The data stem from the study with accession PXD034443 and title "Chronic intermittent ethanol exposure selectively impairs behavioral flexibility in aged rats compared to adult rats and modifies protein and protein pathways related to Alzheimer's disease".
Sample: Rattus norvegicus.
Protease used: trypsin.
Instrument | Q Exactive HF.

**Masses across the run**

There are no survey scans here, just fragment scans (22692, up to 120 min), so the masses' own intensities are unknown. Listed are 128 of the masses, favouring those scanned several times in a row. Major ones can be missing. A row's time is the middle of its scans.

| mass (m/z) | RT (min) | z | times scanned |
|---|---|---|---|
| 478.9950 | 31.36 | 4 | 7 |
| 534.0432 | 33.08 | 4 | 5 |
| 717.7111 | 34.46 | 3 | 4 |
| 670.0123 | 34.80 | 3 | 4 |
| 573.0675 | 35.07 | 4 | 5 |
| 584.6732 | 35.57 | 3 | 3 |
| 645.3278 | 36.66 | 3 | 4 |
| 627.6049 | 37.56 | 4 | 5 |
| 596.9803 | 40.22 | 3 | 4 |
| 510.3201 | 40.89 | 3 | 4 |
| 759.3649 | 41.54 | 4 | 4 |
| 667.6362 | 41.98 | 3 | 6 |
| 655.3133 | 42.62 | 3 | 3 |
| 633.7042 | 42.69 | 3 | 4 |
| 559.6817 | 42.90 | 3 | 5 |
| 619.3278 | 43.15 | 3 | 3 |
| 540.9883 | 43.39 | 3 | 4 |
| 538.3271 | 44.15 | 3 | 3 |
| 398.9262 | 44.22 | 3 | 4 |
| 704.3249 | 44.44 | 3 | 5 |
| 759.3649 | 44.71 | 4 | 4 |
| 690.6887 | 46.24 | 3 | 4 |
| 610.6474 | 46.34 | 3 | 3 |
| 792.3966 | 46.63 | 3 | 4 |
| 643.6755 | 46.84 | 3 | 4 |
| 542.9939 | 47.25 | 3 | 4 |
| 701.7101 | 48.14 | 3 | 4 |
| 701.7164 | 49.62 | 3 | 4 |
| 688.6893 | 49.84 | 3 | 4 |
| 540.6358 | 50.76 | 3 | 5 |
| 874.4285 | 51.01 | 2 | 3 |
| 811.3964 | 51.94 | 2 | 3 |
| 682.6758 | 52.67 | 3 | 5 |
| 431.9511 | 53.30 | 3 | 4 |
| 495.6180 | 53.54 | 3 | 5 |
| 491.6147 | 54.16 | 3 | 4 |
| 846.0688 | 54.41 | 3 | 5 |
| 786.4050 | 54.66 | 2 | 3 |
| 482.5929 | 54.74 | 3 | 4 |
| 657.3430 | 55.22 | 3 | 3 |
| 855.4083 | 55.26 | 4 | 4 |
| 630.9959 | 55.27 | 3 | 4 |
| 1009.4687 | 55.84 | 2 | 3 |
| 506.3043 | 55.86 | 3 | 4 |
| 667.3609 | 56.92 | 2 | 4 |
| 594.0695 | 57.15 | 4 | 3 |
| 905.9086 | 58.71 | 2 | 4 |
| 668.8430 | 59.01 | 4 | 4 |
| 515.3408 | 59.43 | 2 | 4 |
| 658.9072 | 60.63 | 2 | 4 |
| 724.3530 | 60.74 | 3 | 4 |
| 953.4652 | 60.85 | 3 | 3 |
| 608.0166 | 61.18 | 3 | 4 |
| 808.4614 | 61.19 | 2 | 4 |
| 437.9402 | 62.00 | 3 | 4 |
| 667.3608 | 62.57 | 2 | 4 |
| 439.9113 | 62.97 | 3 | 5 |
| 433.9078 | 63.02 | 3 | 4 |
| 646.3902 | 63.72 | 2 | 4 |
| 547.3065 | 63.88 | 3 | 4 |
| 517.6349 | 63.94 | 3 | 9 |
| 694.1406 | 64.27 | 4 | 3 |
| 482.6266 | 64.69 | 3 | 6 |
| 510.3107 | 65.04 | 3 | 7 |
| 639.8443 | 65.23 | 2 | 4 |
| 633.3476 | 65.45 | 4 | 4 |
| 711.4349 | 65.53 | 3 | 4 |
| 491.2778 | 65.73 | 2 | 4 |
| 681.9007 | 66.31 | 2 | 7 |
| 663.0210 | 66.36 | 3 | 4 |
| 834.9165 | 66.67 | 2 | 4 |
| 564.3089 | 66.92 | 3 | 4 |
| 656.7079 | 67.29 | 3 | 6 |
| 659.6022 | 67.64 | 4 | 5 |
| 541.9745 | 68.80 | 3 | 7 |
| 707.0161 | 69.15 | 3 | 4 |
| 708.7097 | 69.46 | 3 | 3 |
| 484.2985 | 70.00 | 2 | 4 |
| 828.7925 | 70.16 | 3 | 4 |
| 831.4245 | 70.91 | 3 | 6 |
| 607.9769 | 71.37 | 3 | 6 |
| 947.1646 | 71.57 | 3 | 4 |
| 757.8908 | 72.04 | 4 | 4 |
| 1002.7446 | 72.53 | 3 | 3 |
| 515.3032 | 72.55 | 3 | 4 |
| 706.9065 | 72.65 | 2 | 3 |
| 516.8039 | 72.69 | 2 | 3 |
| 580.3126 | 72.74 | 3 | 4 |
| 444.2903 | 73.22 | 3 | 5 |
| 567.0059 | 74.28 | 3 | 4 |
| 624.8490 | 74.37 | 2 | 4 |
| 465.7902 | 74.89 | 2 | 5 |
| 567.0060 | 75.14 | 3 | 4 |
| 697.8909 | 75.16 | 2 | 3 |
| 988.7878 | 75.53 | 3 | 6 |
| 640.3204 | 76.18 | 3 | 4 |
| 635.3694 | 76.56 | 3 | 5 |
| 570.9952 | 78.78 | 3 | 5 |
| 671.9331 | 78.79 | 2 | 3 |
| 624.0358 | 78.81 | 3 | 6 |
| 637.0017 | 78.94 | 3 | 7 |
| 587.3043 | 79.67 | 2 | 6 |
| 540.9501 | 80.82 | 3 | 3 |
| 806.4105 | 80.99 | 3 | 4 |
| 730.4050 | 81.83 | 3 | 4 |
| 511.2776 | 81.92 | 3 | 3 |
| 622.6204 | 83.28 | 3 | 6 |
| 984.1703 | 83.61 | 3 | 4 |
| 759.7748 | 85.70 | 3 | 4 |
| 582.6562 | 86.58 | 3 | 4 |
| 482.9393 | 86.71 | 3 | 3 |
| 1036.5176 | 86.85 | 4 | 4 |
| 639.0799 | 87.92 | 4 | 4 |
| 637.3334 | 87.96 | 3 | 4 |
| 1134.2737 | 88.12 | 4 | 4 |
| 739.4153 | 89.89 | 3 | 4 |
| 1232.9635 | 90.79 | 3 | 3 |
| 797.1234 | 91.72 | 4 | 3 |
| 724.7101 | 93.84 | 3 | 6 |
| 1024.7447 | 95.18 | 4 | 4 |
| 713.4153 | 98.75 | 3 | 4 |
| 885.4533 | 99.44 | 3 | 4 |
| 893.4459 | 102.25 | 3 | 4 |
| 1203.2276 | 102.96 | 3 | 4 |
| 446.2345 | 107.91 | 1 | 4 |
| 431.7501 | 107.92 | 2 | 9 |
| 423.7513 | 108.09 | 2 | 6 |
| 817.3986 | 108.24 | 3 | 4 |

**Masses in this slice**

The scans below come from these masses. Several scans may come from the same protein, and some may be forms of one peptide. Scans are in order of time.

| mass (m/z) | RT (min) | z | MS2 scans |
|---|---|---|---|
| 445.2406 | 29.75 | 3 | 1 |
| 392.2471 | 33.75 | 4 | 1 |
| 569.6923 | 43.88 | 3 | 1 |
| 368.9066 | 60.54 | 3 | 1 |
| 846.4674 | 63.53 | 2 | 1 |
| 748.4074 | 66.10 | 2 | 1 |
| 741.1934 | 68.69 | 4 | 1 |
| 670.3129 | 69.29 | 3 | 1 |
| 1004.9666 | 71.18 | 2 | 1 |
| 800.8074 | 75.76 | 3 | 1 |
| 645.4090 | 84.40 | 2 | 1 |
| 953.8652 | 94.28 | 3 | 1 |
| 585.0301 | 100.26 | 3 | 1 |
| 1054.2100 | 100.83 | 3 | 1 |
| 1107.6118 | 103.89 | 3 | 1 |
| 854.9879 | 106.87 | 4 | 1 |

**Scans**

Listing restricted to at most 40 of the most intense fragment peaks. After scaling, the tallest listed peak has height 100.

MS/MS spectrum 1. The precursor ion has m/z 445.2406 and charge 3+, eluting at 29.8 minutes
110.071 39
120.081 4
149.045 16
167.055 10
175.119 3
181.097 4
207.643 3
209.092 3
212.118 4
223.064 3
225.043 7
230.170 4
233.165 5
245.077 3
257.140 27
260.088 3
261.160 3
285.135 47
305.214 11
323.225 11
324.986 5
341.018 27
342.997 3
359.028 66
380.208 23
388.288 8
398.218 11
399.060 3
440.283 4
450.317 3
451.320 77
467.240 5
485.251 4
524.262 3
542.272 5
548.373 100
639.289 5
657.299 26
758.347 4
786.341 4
Fragment annotation: 110.071: immonium H | 120.081: immonium F | 233.165: int(FI-CO) | 245.077: int(DE) | 257.140: a2 | 260.088: int(SGD) | 261.160: int(FI) | 285.135: b2 | 305.214: tag ion | 380.208: b3-H2O | 398.218: b3 | 451.320: y1 | 467.240: b4-H2O | 485.251: b4 | 524.262: b5-H2O | 542.272: b5 | 548.373: y2 | 639.289: b6-H2O | 657.299: b6 | 758.347: a7 | 786.341: b7
Ranked matches: {"HFISGDEPK(tmtpro)": "99%"}
Protein: 2',3'-cyclic-nucleotide 3'-phosphodiesterase (Cnp, P13233)

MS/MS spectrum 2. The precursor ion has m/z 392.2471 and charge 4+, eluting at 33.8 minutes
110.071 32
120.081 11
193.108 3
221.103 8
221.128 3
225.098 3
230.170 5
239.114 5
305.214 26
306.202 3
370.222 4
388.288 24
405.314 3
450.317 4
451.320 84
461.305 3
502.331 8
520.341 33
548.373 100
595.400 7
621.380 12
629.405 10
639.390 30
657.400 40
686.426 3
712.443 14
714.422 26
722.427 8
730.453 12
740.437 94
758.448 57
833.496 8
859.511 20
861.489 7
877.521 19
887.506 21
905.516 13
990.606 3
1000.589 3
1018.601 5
Fragment annotation: 110.071: immonium H | 120.081: immonium F | 221.103: int(HT-H2O) | 225.098: int(SH) | 239.114: int(HT) | 305.214: tag ion | 405.314: a1 | 451.320: y1 | 502.331: b2-H2O | 520.341: b2 | 548.373: y2 | 629.405: a3 | 639.390: b3-H2O | 657.400: b3 | 730.453: a4 | 740.437: b4-H2O | 758.448: b4 | 877.521: a5 | 887.506: b5-H2O | 905.516: b5 | 990.606: a6 | 1000.589: b6-H2O | 1018.601: b6
Ranked matches: {"K(tmtpro)SHTFLPK(tmtpro)": "95%"}
Protein: 2',3'-cyclic-nucleotide 3'-phosphodiesterase (Cnp, P13233)

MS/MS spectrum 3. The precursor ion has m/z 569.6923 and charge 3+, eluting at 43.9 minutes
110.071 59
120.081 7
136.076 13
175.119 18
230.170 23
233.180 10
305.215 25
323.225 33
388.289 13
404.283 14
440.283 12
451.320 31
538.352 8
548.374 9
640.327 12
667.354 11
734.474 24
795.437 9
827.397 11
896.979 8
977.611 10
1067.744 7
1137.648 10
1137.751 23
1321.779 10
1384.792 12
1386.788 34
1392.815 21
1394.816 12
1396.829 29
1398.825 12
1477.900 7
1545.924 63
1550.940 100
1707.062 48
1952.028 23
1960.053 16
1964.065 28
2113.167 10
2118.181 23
Fragment annotation: 136.076: immonium Y | 305.215: tag ion | 440.283: a1 | 451.320: y1 | 640.327: b3 | 1067.744: y4 | 1707.062: prec
Ranked matches: {"(tmtpro)-YGDALK(tmtpro)K(tmtpro)": "85%", "none of these": "15%"}
Protein: a variant or close relative of N(alpha)-acetyltransferase 15, NatA auxiliary subunit (Naa15, D3ZD89)

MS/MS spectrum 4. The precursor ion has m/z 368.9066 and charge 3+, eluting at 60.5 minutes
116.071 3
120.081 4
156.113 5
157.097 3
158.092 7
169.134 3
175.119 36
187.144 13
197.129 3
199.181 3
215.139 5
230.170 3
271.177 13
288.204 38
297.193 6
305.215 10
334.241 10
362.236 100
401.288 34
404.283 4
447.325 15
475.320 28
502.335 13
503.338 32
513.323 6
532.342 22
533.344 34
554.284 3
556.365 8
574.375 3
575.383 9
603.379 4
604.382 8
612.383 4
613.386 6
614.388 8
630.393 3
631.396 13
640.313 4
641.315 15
Fragment annotation: 158.092: y1-NH3 | 175.119: y1 | 187.144: int(TL-CO) | 197.129: int(TL-H2O) | 215.139: int(TL) | 271.177: y2-NH3 | 288.204: y2 | 305.215: tag ion | 334.241: a1 | 362.236: b1 | 401.288: y3 | 447.325: a2 | 475.320: b2 | 502.335: y4 | 532.342: b3 | 575.383: a4 | 603.379: b4 | 612.383: y6-H2O | 630.393: y6
Ranked matches: {"(tmtpro)-GLGATLLR": "99%"}
Protein: Mitochondrial glutamate carrier 1 (Slc25a22, A0A0G2K5L2) (or a close relative)

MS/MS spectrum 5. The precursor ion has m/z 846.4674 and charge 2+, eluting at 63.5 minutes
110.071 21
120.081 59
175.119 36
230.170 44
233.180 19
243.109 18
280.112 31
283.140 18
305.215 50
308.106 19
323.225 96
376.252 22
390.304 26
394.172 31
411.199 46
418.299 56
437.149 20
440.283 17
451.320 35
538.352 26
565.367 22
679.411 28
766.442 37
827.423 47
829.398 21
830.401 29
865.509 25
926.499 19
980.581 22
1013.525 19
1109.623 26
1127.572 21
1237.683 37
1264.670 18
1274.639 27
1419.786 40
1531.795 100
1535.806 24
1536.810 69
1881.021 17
Fragment annotation: 120.081: immonium F | 305.215: tag ion | 390.304: a1 | 418.299: b1 | 451.320: y1 | 538.352: y2 | 565.367: b2 | 679.411: b3 | 766.442: b4 | 827.423: y4 | 865.509: b5 | 926.499: y5 | 1013.525: y6 | 1127.572: y7 | 1274.639: y8
Ranked matches: {"(tmtpro)-LFNSVC(cam)ESK(tmtpro)": "99%"}
Protein: N(alpha)-acetyltransferase 15, NatA auxiliary subunit (Naa15, D3ZD89)

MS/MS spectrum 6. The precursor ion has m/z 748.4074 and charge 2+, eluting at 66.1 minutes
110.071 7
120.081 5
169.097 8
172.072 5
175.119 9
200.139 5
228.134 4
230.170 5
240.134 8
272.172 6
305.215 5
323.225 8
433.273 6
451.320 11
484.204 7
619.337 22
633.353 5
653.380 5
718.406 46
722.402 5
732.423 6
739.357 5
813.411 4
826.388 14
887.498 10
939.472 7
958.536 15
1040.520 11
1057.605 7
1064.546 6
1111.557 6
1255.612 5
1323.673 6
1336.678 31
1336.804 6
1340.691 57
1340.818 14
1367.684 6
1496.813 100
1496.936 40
Fragment annotation: 120.081: immonium F | 175.119: y1 | 305.215: tag ion | 433.273: b1 | 633.353: b3 | 732.423: b4
Ranked matches: {"(tmtpro)-QAEVLAEFER": "60%", "none of these": "40%"}
Protein: U4/U6 small nuclear ribonucleoprotein Prp4 (Prpf4, D4A7J8), if the peptide is right

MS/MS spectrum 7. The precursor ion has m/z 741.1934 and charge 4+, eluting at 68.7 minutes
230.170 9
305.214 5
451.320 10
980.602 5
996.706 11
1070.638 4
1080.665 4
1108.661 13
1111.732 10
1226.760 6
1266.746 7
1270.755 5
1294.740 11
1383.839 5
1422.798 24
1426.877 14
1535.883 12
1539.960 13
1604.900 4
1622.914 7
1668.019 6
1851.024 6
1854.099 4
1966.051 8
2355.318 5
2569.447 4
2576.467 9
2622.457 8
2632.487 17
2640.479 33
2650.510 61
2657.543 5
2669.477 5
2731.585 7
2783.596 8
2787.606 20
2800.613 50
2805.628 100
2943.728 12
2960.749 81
Fragment annotation: 305.214: tag ion | 451.320: y1 | 980.602: b3 | 996.706: y3 | 1080.665: a4 | 1108.661: b4 | 1111.732: y4 | 1226.760: y5 | 1266.746: a5 | 1294.740: b5 | 1422.798: b6 | 1426.877: y7 | 1535.883: b7 | 1539.960: y8 | 1604.900: b8-H2O | 1622.914: b8 | 1668.019: y9 | 1851.024: b10 | 1854.099: y10 | 1966.051: b11
Ranked matches: {"(tmtpro)-EK(tmtpro)NQWQLSLDDLK(tmtpro)K(tmtpro)": "99%"}
Protein: 2',3'-cyclic-nucleotide 3'-phosphodiesterase (Cnp, P13233)

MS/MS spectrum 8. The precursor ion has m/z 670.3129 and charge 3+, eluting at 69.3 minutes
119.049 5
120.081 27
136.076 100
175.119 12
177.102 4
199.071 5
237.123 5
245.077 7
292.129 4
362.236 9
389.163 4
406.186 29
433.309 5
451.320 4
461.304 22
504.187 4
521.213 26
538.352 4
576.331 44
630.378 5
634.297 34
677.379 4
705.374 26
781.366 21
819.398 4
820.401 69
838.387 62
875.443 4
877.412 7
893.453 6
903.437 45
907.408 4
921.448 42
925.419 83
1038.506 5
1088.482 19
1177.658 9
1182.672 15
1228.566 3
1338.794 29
Fragment annotation: 120.081: immonium F | 136.076: immonium Y | 175.119: y1 | 245.077: int(N(deam)E) | 292.129: int(SGF) | 362.236: b1 | 389.163: y3-NH3 | 406.186: y3 | 433.309: a2 | 461.304: b2 | 504.187: y4-NH3 | 521.213: y4 | 576.331: b3 | 634.297: y5 | 677.379: a4 | 705.374: b4 | 781.366: y6 | 820.401: b5 | 838.387: y7 | 893.453: a6 | 903.437: b6-H2O | 907.408: y8-H2O | 921.448: b6 | 925.419: y8 | 1088.482: y9 | 1228.566: b9
Ranked matches: {"(tmtpro)-GVN(deam)EDTYSGFLDC(cam)AR": "99%"}
Protein: Mitochondrial glutamate carrier 1 (Slc25a22, A0A0G2K5L2)

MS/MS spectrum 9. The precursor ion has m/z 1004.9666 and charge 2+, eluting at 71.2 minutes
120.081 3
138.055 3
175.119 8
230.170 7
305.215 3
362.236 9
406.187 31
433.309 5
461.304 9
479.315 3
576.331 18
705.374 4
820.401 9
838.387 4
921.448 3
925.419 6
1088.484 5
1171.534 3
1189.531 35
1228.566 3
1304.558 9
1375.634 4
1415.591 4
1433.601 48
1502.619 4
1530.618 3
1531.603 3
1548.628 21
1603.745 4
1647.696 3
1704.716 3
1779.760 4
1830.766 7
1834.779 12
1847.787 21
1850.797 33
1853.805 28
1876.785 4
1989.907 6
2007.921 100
Same neutral mass as scan 8, at another charge, but 2 min later. Recurring here: scan 8's b5, b6, b9, y1, y3, y7, y8 and y9.
Fragment annotation: 120.081: immonium F | 175.119: y1 | 305.215: tag ion | 362.236: b1 | 406.187: y3 | 433.309: a2 | 461.304: b2 | 576.331: b3 | 705.374: b4 | 820.401: b5 | 838.387: y7 | 921.448: b6 | 925.419: y8 | 1088.484: y9 | 1171.534: b8 | 1189.531: y10 | 1228.566: b9 | 1304.558: y11 | 1375.634: b10 | 1415.591: y12-H2O | 1433.601: y12 | 1530.618: y13-H2O | 1531.603: y13-NH3 | 1548.628: y13 | 1603.745: b12 | 1647.696: y14
Ranked matches: {"(tmtpro)-GVN(deam)EDTYSGFLDC(cam)AR": "99%"}
Protein: Mitochondrial glutamate carrier 1 (Slc25a22, A0A0G2K5L2)

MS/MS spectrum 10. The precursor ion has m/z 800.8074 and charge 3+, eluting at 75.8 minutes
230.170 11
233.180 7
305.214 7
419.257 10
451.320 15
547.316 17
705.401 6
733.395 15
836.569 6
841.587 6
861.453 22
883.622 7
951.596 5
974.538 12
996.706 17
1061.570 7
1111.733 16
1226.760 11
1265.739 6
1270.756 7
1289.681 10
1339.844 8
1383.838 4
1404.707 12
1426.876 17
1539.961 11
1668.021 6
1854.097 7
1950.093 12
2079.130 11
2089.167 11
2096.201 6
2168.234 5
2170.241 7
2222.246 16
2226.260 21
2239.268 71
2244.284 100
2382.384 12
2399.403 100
Against scan 7, this peptide measures about 561.34 Da lighter. Shared peaks include scan 7's y1, y3, y4, y5, y7, y8, y9 and y10. Moved by the same mass: scan 7's b3 to 419.257 (b1 here), b4 to 547.316 (b2 here), b5 to 733.395 (b3 here), b6 to 861.453 (b4 here), b7 to 974.538 (b5 here).
Fragment annotation: 305.214: tag ion | 419.257: b1 | 451.320: y1 | 547.316: b2 | 705.401: a3 | 733.395: b3 | 861.453: b4 | 883.622: y2 | 974.538: b5 | 996.706: y3 | 1061.570: b6 | 1111.733: y4 | 1226.760: y5 | 1289.681: b8 | 1339.844: y6 | 1404.707: b9 | 1426.876: y7 | 1539.961: y8 | 1668.021: y9 | 1854.097: y10 | 1950.093: b11
Ranked matches: {"(tmtpro)-NQWQLSLDDLK(tmtpro)K(tmtpro)": "99%"}
Protein: 2',3'-cyclic-nucleotide 3'-phosphodiesterase (Cnp, P13233)

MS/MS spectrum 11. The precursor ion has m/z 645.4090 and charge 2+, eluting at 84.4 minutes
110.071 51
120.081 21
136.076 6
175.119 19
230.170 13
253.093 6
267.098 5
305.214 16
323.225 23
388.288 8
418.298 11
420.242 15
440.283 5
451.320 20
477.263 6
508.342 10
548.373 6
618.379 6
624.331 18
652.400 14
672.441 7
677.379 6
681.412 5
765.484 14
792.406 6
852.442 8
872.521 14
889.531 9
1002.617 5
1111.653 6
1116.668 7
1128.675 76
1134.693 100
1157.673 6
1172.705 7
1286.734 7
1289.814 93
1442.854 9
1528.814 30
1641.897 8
Fragment annotation: 175.119: y1 | 305.214: tag ion | 418.298: b1 | 618.379: b3 | 672.441: y6 | 872.521: y8 | 889.531: b6 | 1002.617: b7 | 1289.814: prec
Ranked matches: {"(tmtpro)-IAELSAIIR": "90%"}
Protein: Janus kinase and microtubule interacting protein 3 (Jakmip3, D3ZXX4)

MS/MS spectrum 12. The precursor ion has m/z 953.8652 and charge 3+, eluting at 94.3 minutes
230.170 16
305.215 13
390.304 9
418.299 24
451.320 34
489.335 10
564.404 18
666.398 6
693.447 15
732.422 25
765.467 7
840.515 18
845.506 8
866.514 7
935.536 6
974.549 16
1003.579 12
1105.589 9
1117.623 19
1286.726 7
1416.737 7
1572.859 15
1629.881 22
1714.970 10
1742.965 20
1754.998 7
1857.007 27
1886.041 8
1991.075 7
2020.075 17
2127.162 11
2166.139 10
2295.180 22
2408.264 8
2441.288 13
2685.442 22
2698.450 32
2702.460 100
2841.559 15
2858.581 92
Fragment annotation: no ion series assigned
Ranked matches: no peptide assigned

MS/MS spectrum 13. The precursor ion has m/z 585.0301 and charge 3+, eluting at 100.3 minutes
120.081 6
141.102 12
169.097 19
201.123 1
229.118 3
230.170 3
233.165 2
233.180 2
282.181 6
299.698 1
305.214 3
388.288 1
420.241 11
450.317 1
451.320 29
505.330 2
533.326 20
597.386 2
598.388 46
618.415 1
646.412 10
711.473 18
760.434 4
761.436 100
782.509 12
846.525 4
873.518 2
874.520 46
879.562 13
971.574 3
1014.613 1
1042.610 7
Fragment annotation: 120.081: immonium F | 141.102: int(PA-CO) | 169.097: int(PA) | 201.123: int(ID-CO) | 229.118: int(ID) | 282.181: int(LPA) | 299.698: y2^2 | 305.214: tag ion | 420.241: b1 | 451.320: y1 | 505.330: a2 | 533.326: b2 | 598.388: y2 | 618.415: a3 | 646.412: b3 | 711.473: y3 | 761.436: b4 | 782.509: y4 | 846.525: a5 | 874.520: b5 | 879.562: y5 | 971.574: b6 | 1014.613: a7 | 1042.610: b7
Ranked matches: {"(tmtpro)-DIIDLPALFK(tmtpro)": "99%"}
Protein: Protein-arginine deiminase type-2 (Padi2, P20717)

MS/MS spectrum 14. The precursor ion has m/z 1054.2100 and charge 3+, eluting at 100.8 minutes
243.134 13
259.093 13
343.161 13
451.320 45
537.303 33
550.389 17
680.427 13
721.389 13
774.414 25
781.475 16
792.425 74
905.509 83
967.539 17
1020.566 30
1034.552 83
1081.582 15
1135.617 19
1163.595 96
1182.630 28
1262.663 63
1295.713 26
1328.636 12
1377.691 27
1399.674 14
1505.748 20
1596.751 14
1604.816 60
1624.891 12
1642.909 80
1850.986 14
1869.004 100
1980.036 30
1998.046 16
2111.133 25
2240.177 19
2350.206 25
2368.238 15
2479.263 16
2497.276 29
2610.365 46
Fragment annotation: 451.320: y1 | 550.389: y2 | 1135.617: y7 | 1328.636: b12 | 1399.674: b13 | 1596.751: b16-H2O
Ranked matches: {"SPFYVSFLAGC(cam)VAGSAAAVAVNPC(cam)DVVK(tmtpro)": "60%", "none of these": "40%"}
Protein: Mitochondrial glutamate carrier 1 (Slc25a22, A0A0G2K5L2), if the peptide is right

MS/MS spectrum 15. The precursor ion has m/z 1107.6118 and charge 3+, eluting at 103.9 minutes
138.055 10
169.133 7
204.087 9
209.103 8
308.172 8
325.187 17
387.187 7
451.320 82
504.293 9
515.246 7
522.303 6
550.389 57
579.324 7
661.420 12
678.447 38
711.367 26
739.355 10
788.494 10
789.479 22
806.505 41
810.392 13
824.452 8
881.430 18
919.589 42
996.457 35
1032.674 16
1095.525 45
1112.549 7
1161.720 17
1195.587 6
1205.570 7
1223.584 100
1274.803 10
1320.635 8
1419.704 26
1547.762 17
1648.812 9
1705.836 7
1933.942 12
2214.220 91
Fragment annotation: 209.103: b2 | 308.172: b3 | 325.187: int(VQP) | 387.187: int(TGLD) | 451.320: y1 | 504.293: b5-H2O | 522.303: b5 | 550.389: y2 | 579.324: b6 | 661.420: y3-NH3 | 678.447: y3 | 739.355: b7 | 788.494: y4-H2O | 789.479: y4-NH3 | 806.505: y4 | 810.392: b8 | 881.430: b9 | 919.589: y5 | 996.457: b10 | 1032.674: y6 | 1095.525: b11 | 1161.720: y7 | 1195.587: a12 | 1205.570: b12-H2O | 1223.584: b12 | 1274.803: y8 | 1320.635: b13 | 1419.704: b14 | 1547.762: b15 | 1648.812: b16 | 1705.836: b17 | 1933.942: b19
Ranked matches: {"AHVTLGC(cam)AADVQPVQTGLDLLEILQQVK(tmtpro)": "99%"}
Protein: 2',3'-cyclic-nucleotide 3'-phosphodiesterase (Cnp, P13233)

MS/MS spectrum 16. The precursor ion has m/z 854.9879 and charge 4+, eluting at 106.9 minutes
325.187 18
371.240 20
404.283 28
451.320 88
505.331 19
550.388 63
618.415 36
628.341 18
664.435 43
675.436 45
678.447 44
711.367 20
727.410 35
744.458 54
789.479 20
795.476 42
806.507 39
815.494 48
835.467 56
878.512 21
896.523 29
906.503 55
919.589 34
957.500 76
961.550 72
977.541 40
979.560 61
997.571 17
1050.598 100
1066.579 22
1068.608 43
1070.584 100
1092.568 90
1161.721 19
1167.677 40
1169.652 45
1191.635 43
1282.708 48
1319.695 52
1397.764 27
Compared with scan 15, this peptide measures about 96.11 Da heavier. The peaks in common include that scan's y1, y2, y3, y4, y5 and y7. Shifted by that mass: scan 15's b3 to 404.283 (b1 here), b5 to 618.415 (b3 here), b6 to 675.436 (b4 here), b7 to 835.467 (b5 here), b8 to 906.503 (b6 here).
Fragment annotation: 325.187: int(VQP) | 404.283: b1 | 451.320: y1 | 505.331: b2 | 550.388: y2 | 618.415: b3 | 675.436: b4 | 678.447: y3 | 789.479: y4-NH3 | 806.507: y4 | 835.467: b5 | 878.512: a6 | 906.503: b6 | 919.589: y5 | 977.541: b7 | 1092.568: b8 | 1161.721: y7 | 1191.635: b9 | 1319.695: b10
Ranked matches: {"(tmtpro)-VTLGC(cam)AADVQPVQTGLDLLEILQQVK(tmtpro)": "99%"}
Protein: 2',3'-cyclic-nucleotide 3'-phosphodiesterase (Cnp, P13233)

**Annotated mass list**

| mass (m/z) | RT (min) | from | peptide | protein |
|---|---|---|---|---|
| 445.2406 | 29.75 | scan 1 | HFISGDEPK(tmtpro) | Cnp |
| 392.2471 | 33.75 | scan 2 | K(tmtpro)SHTFLPK(tmtpro) | Cnp |
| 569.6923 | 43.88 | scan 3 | (tmtpro)-YGDALK(tmtpro)K(tmtpro) | a variant or close relative of Naa15 |
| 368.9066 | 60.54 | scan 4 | (tmtpro)-GLGATLLR | Slc25a22 (or a close relative) |
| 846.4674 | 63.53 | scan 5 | (tmtpro)-LFNSVC(cam)ESK(tmtpro) | Naa15 |
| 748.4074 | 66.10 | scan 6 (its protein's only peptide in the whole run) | (tmtpro)-QAEVLAEFER (uncertain) | Prpf4, if the peptide is right (rests on one peptide) |
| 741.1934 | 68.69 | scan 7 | (tmtpro)-EK(tmtpro)NQWQLSLDDLK(tmtpro)K(tmtpro) | Cnp |
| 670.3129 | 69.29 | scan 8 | (tmtpro)-GVN(deam)EDTYSGFLDC(cam)AR | Slc25a22 |
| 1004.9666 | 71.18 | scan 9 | (tmtpro)-GVN(deam)EDTYSGFLDC(cam)AR | Slc25a22 |
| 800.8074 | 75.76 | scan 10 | (tmtpro)-NQWQLSLDDLK(tmtpro)K(tmtpro) | Cnp |
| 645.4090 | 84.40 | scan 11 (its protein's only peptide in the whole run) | (tmtpro)-IAELSAIIR | Jakmip3 (rests on one peptide) |
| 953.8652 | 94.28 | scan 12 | unknown | - |
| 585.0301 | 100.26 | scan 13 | (tmtpro)-DIIDLPALFK(tmtpro) | Padi2 |
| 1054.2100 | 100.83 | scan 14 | SPFYVSFLAGC(cam)VAGSAAAVAVNPC(cam)DVVK(tmtpro) (uncertain) | Slc25a22, if the peptide is right |
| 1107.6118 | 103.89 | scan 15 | AHVTLGC(cam)AADVQPVQTGLDLLEILQQVK(tmtpro) | Cnp |
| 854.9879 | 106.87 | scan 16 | (tmtpro)-VTLGC(cam)AADVQPVQTGLDLLEILQQVK(tmtpro) | Cnp |

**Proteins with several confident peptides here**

- Scans 1, 2, 7, 10, 15 and 16: 6 peptides of 2',3'-cyclic-nucleotide 3'-phosphodiesterase (Cnp, P13233). These scans cover residues 8-15, 162-175, 224-232 and 328-355 of its 420 residues.
- Scans 3 and 5: 2 peptides of N(alpha)-acetyltransferase 15, NatA auxiliary subunit (Naa15, D3ZD89) or of its close relatives.
- Scans 4, 8 and 9: 2 peptides of Mitochondrial glutamate carrier 1 (Slc25a22, A0A0G2K5L2). These scans cover residues 189-196 and 259-273 of its 323 residues. 1 of the peptides could also come from a close relative. Scan 14 may belong here too.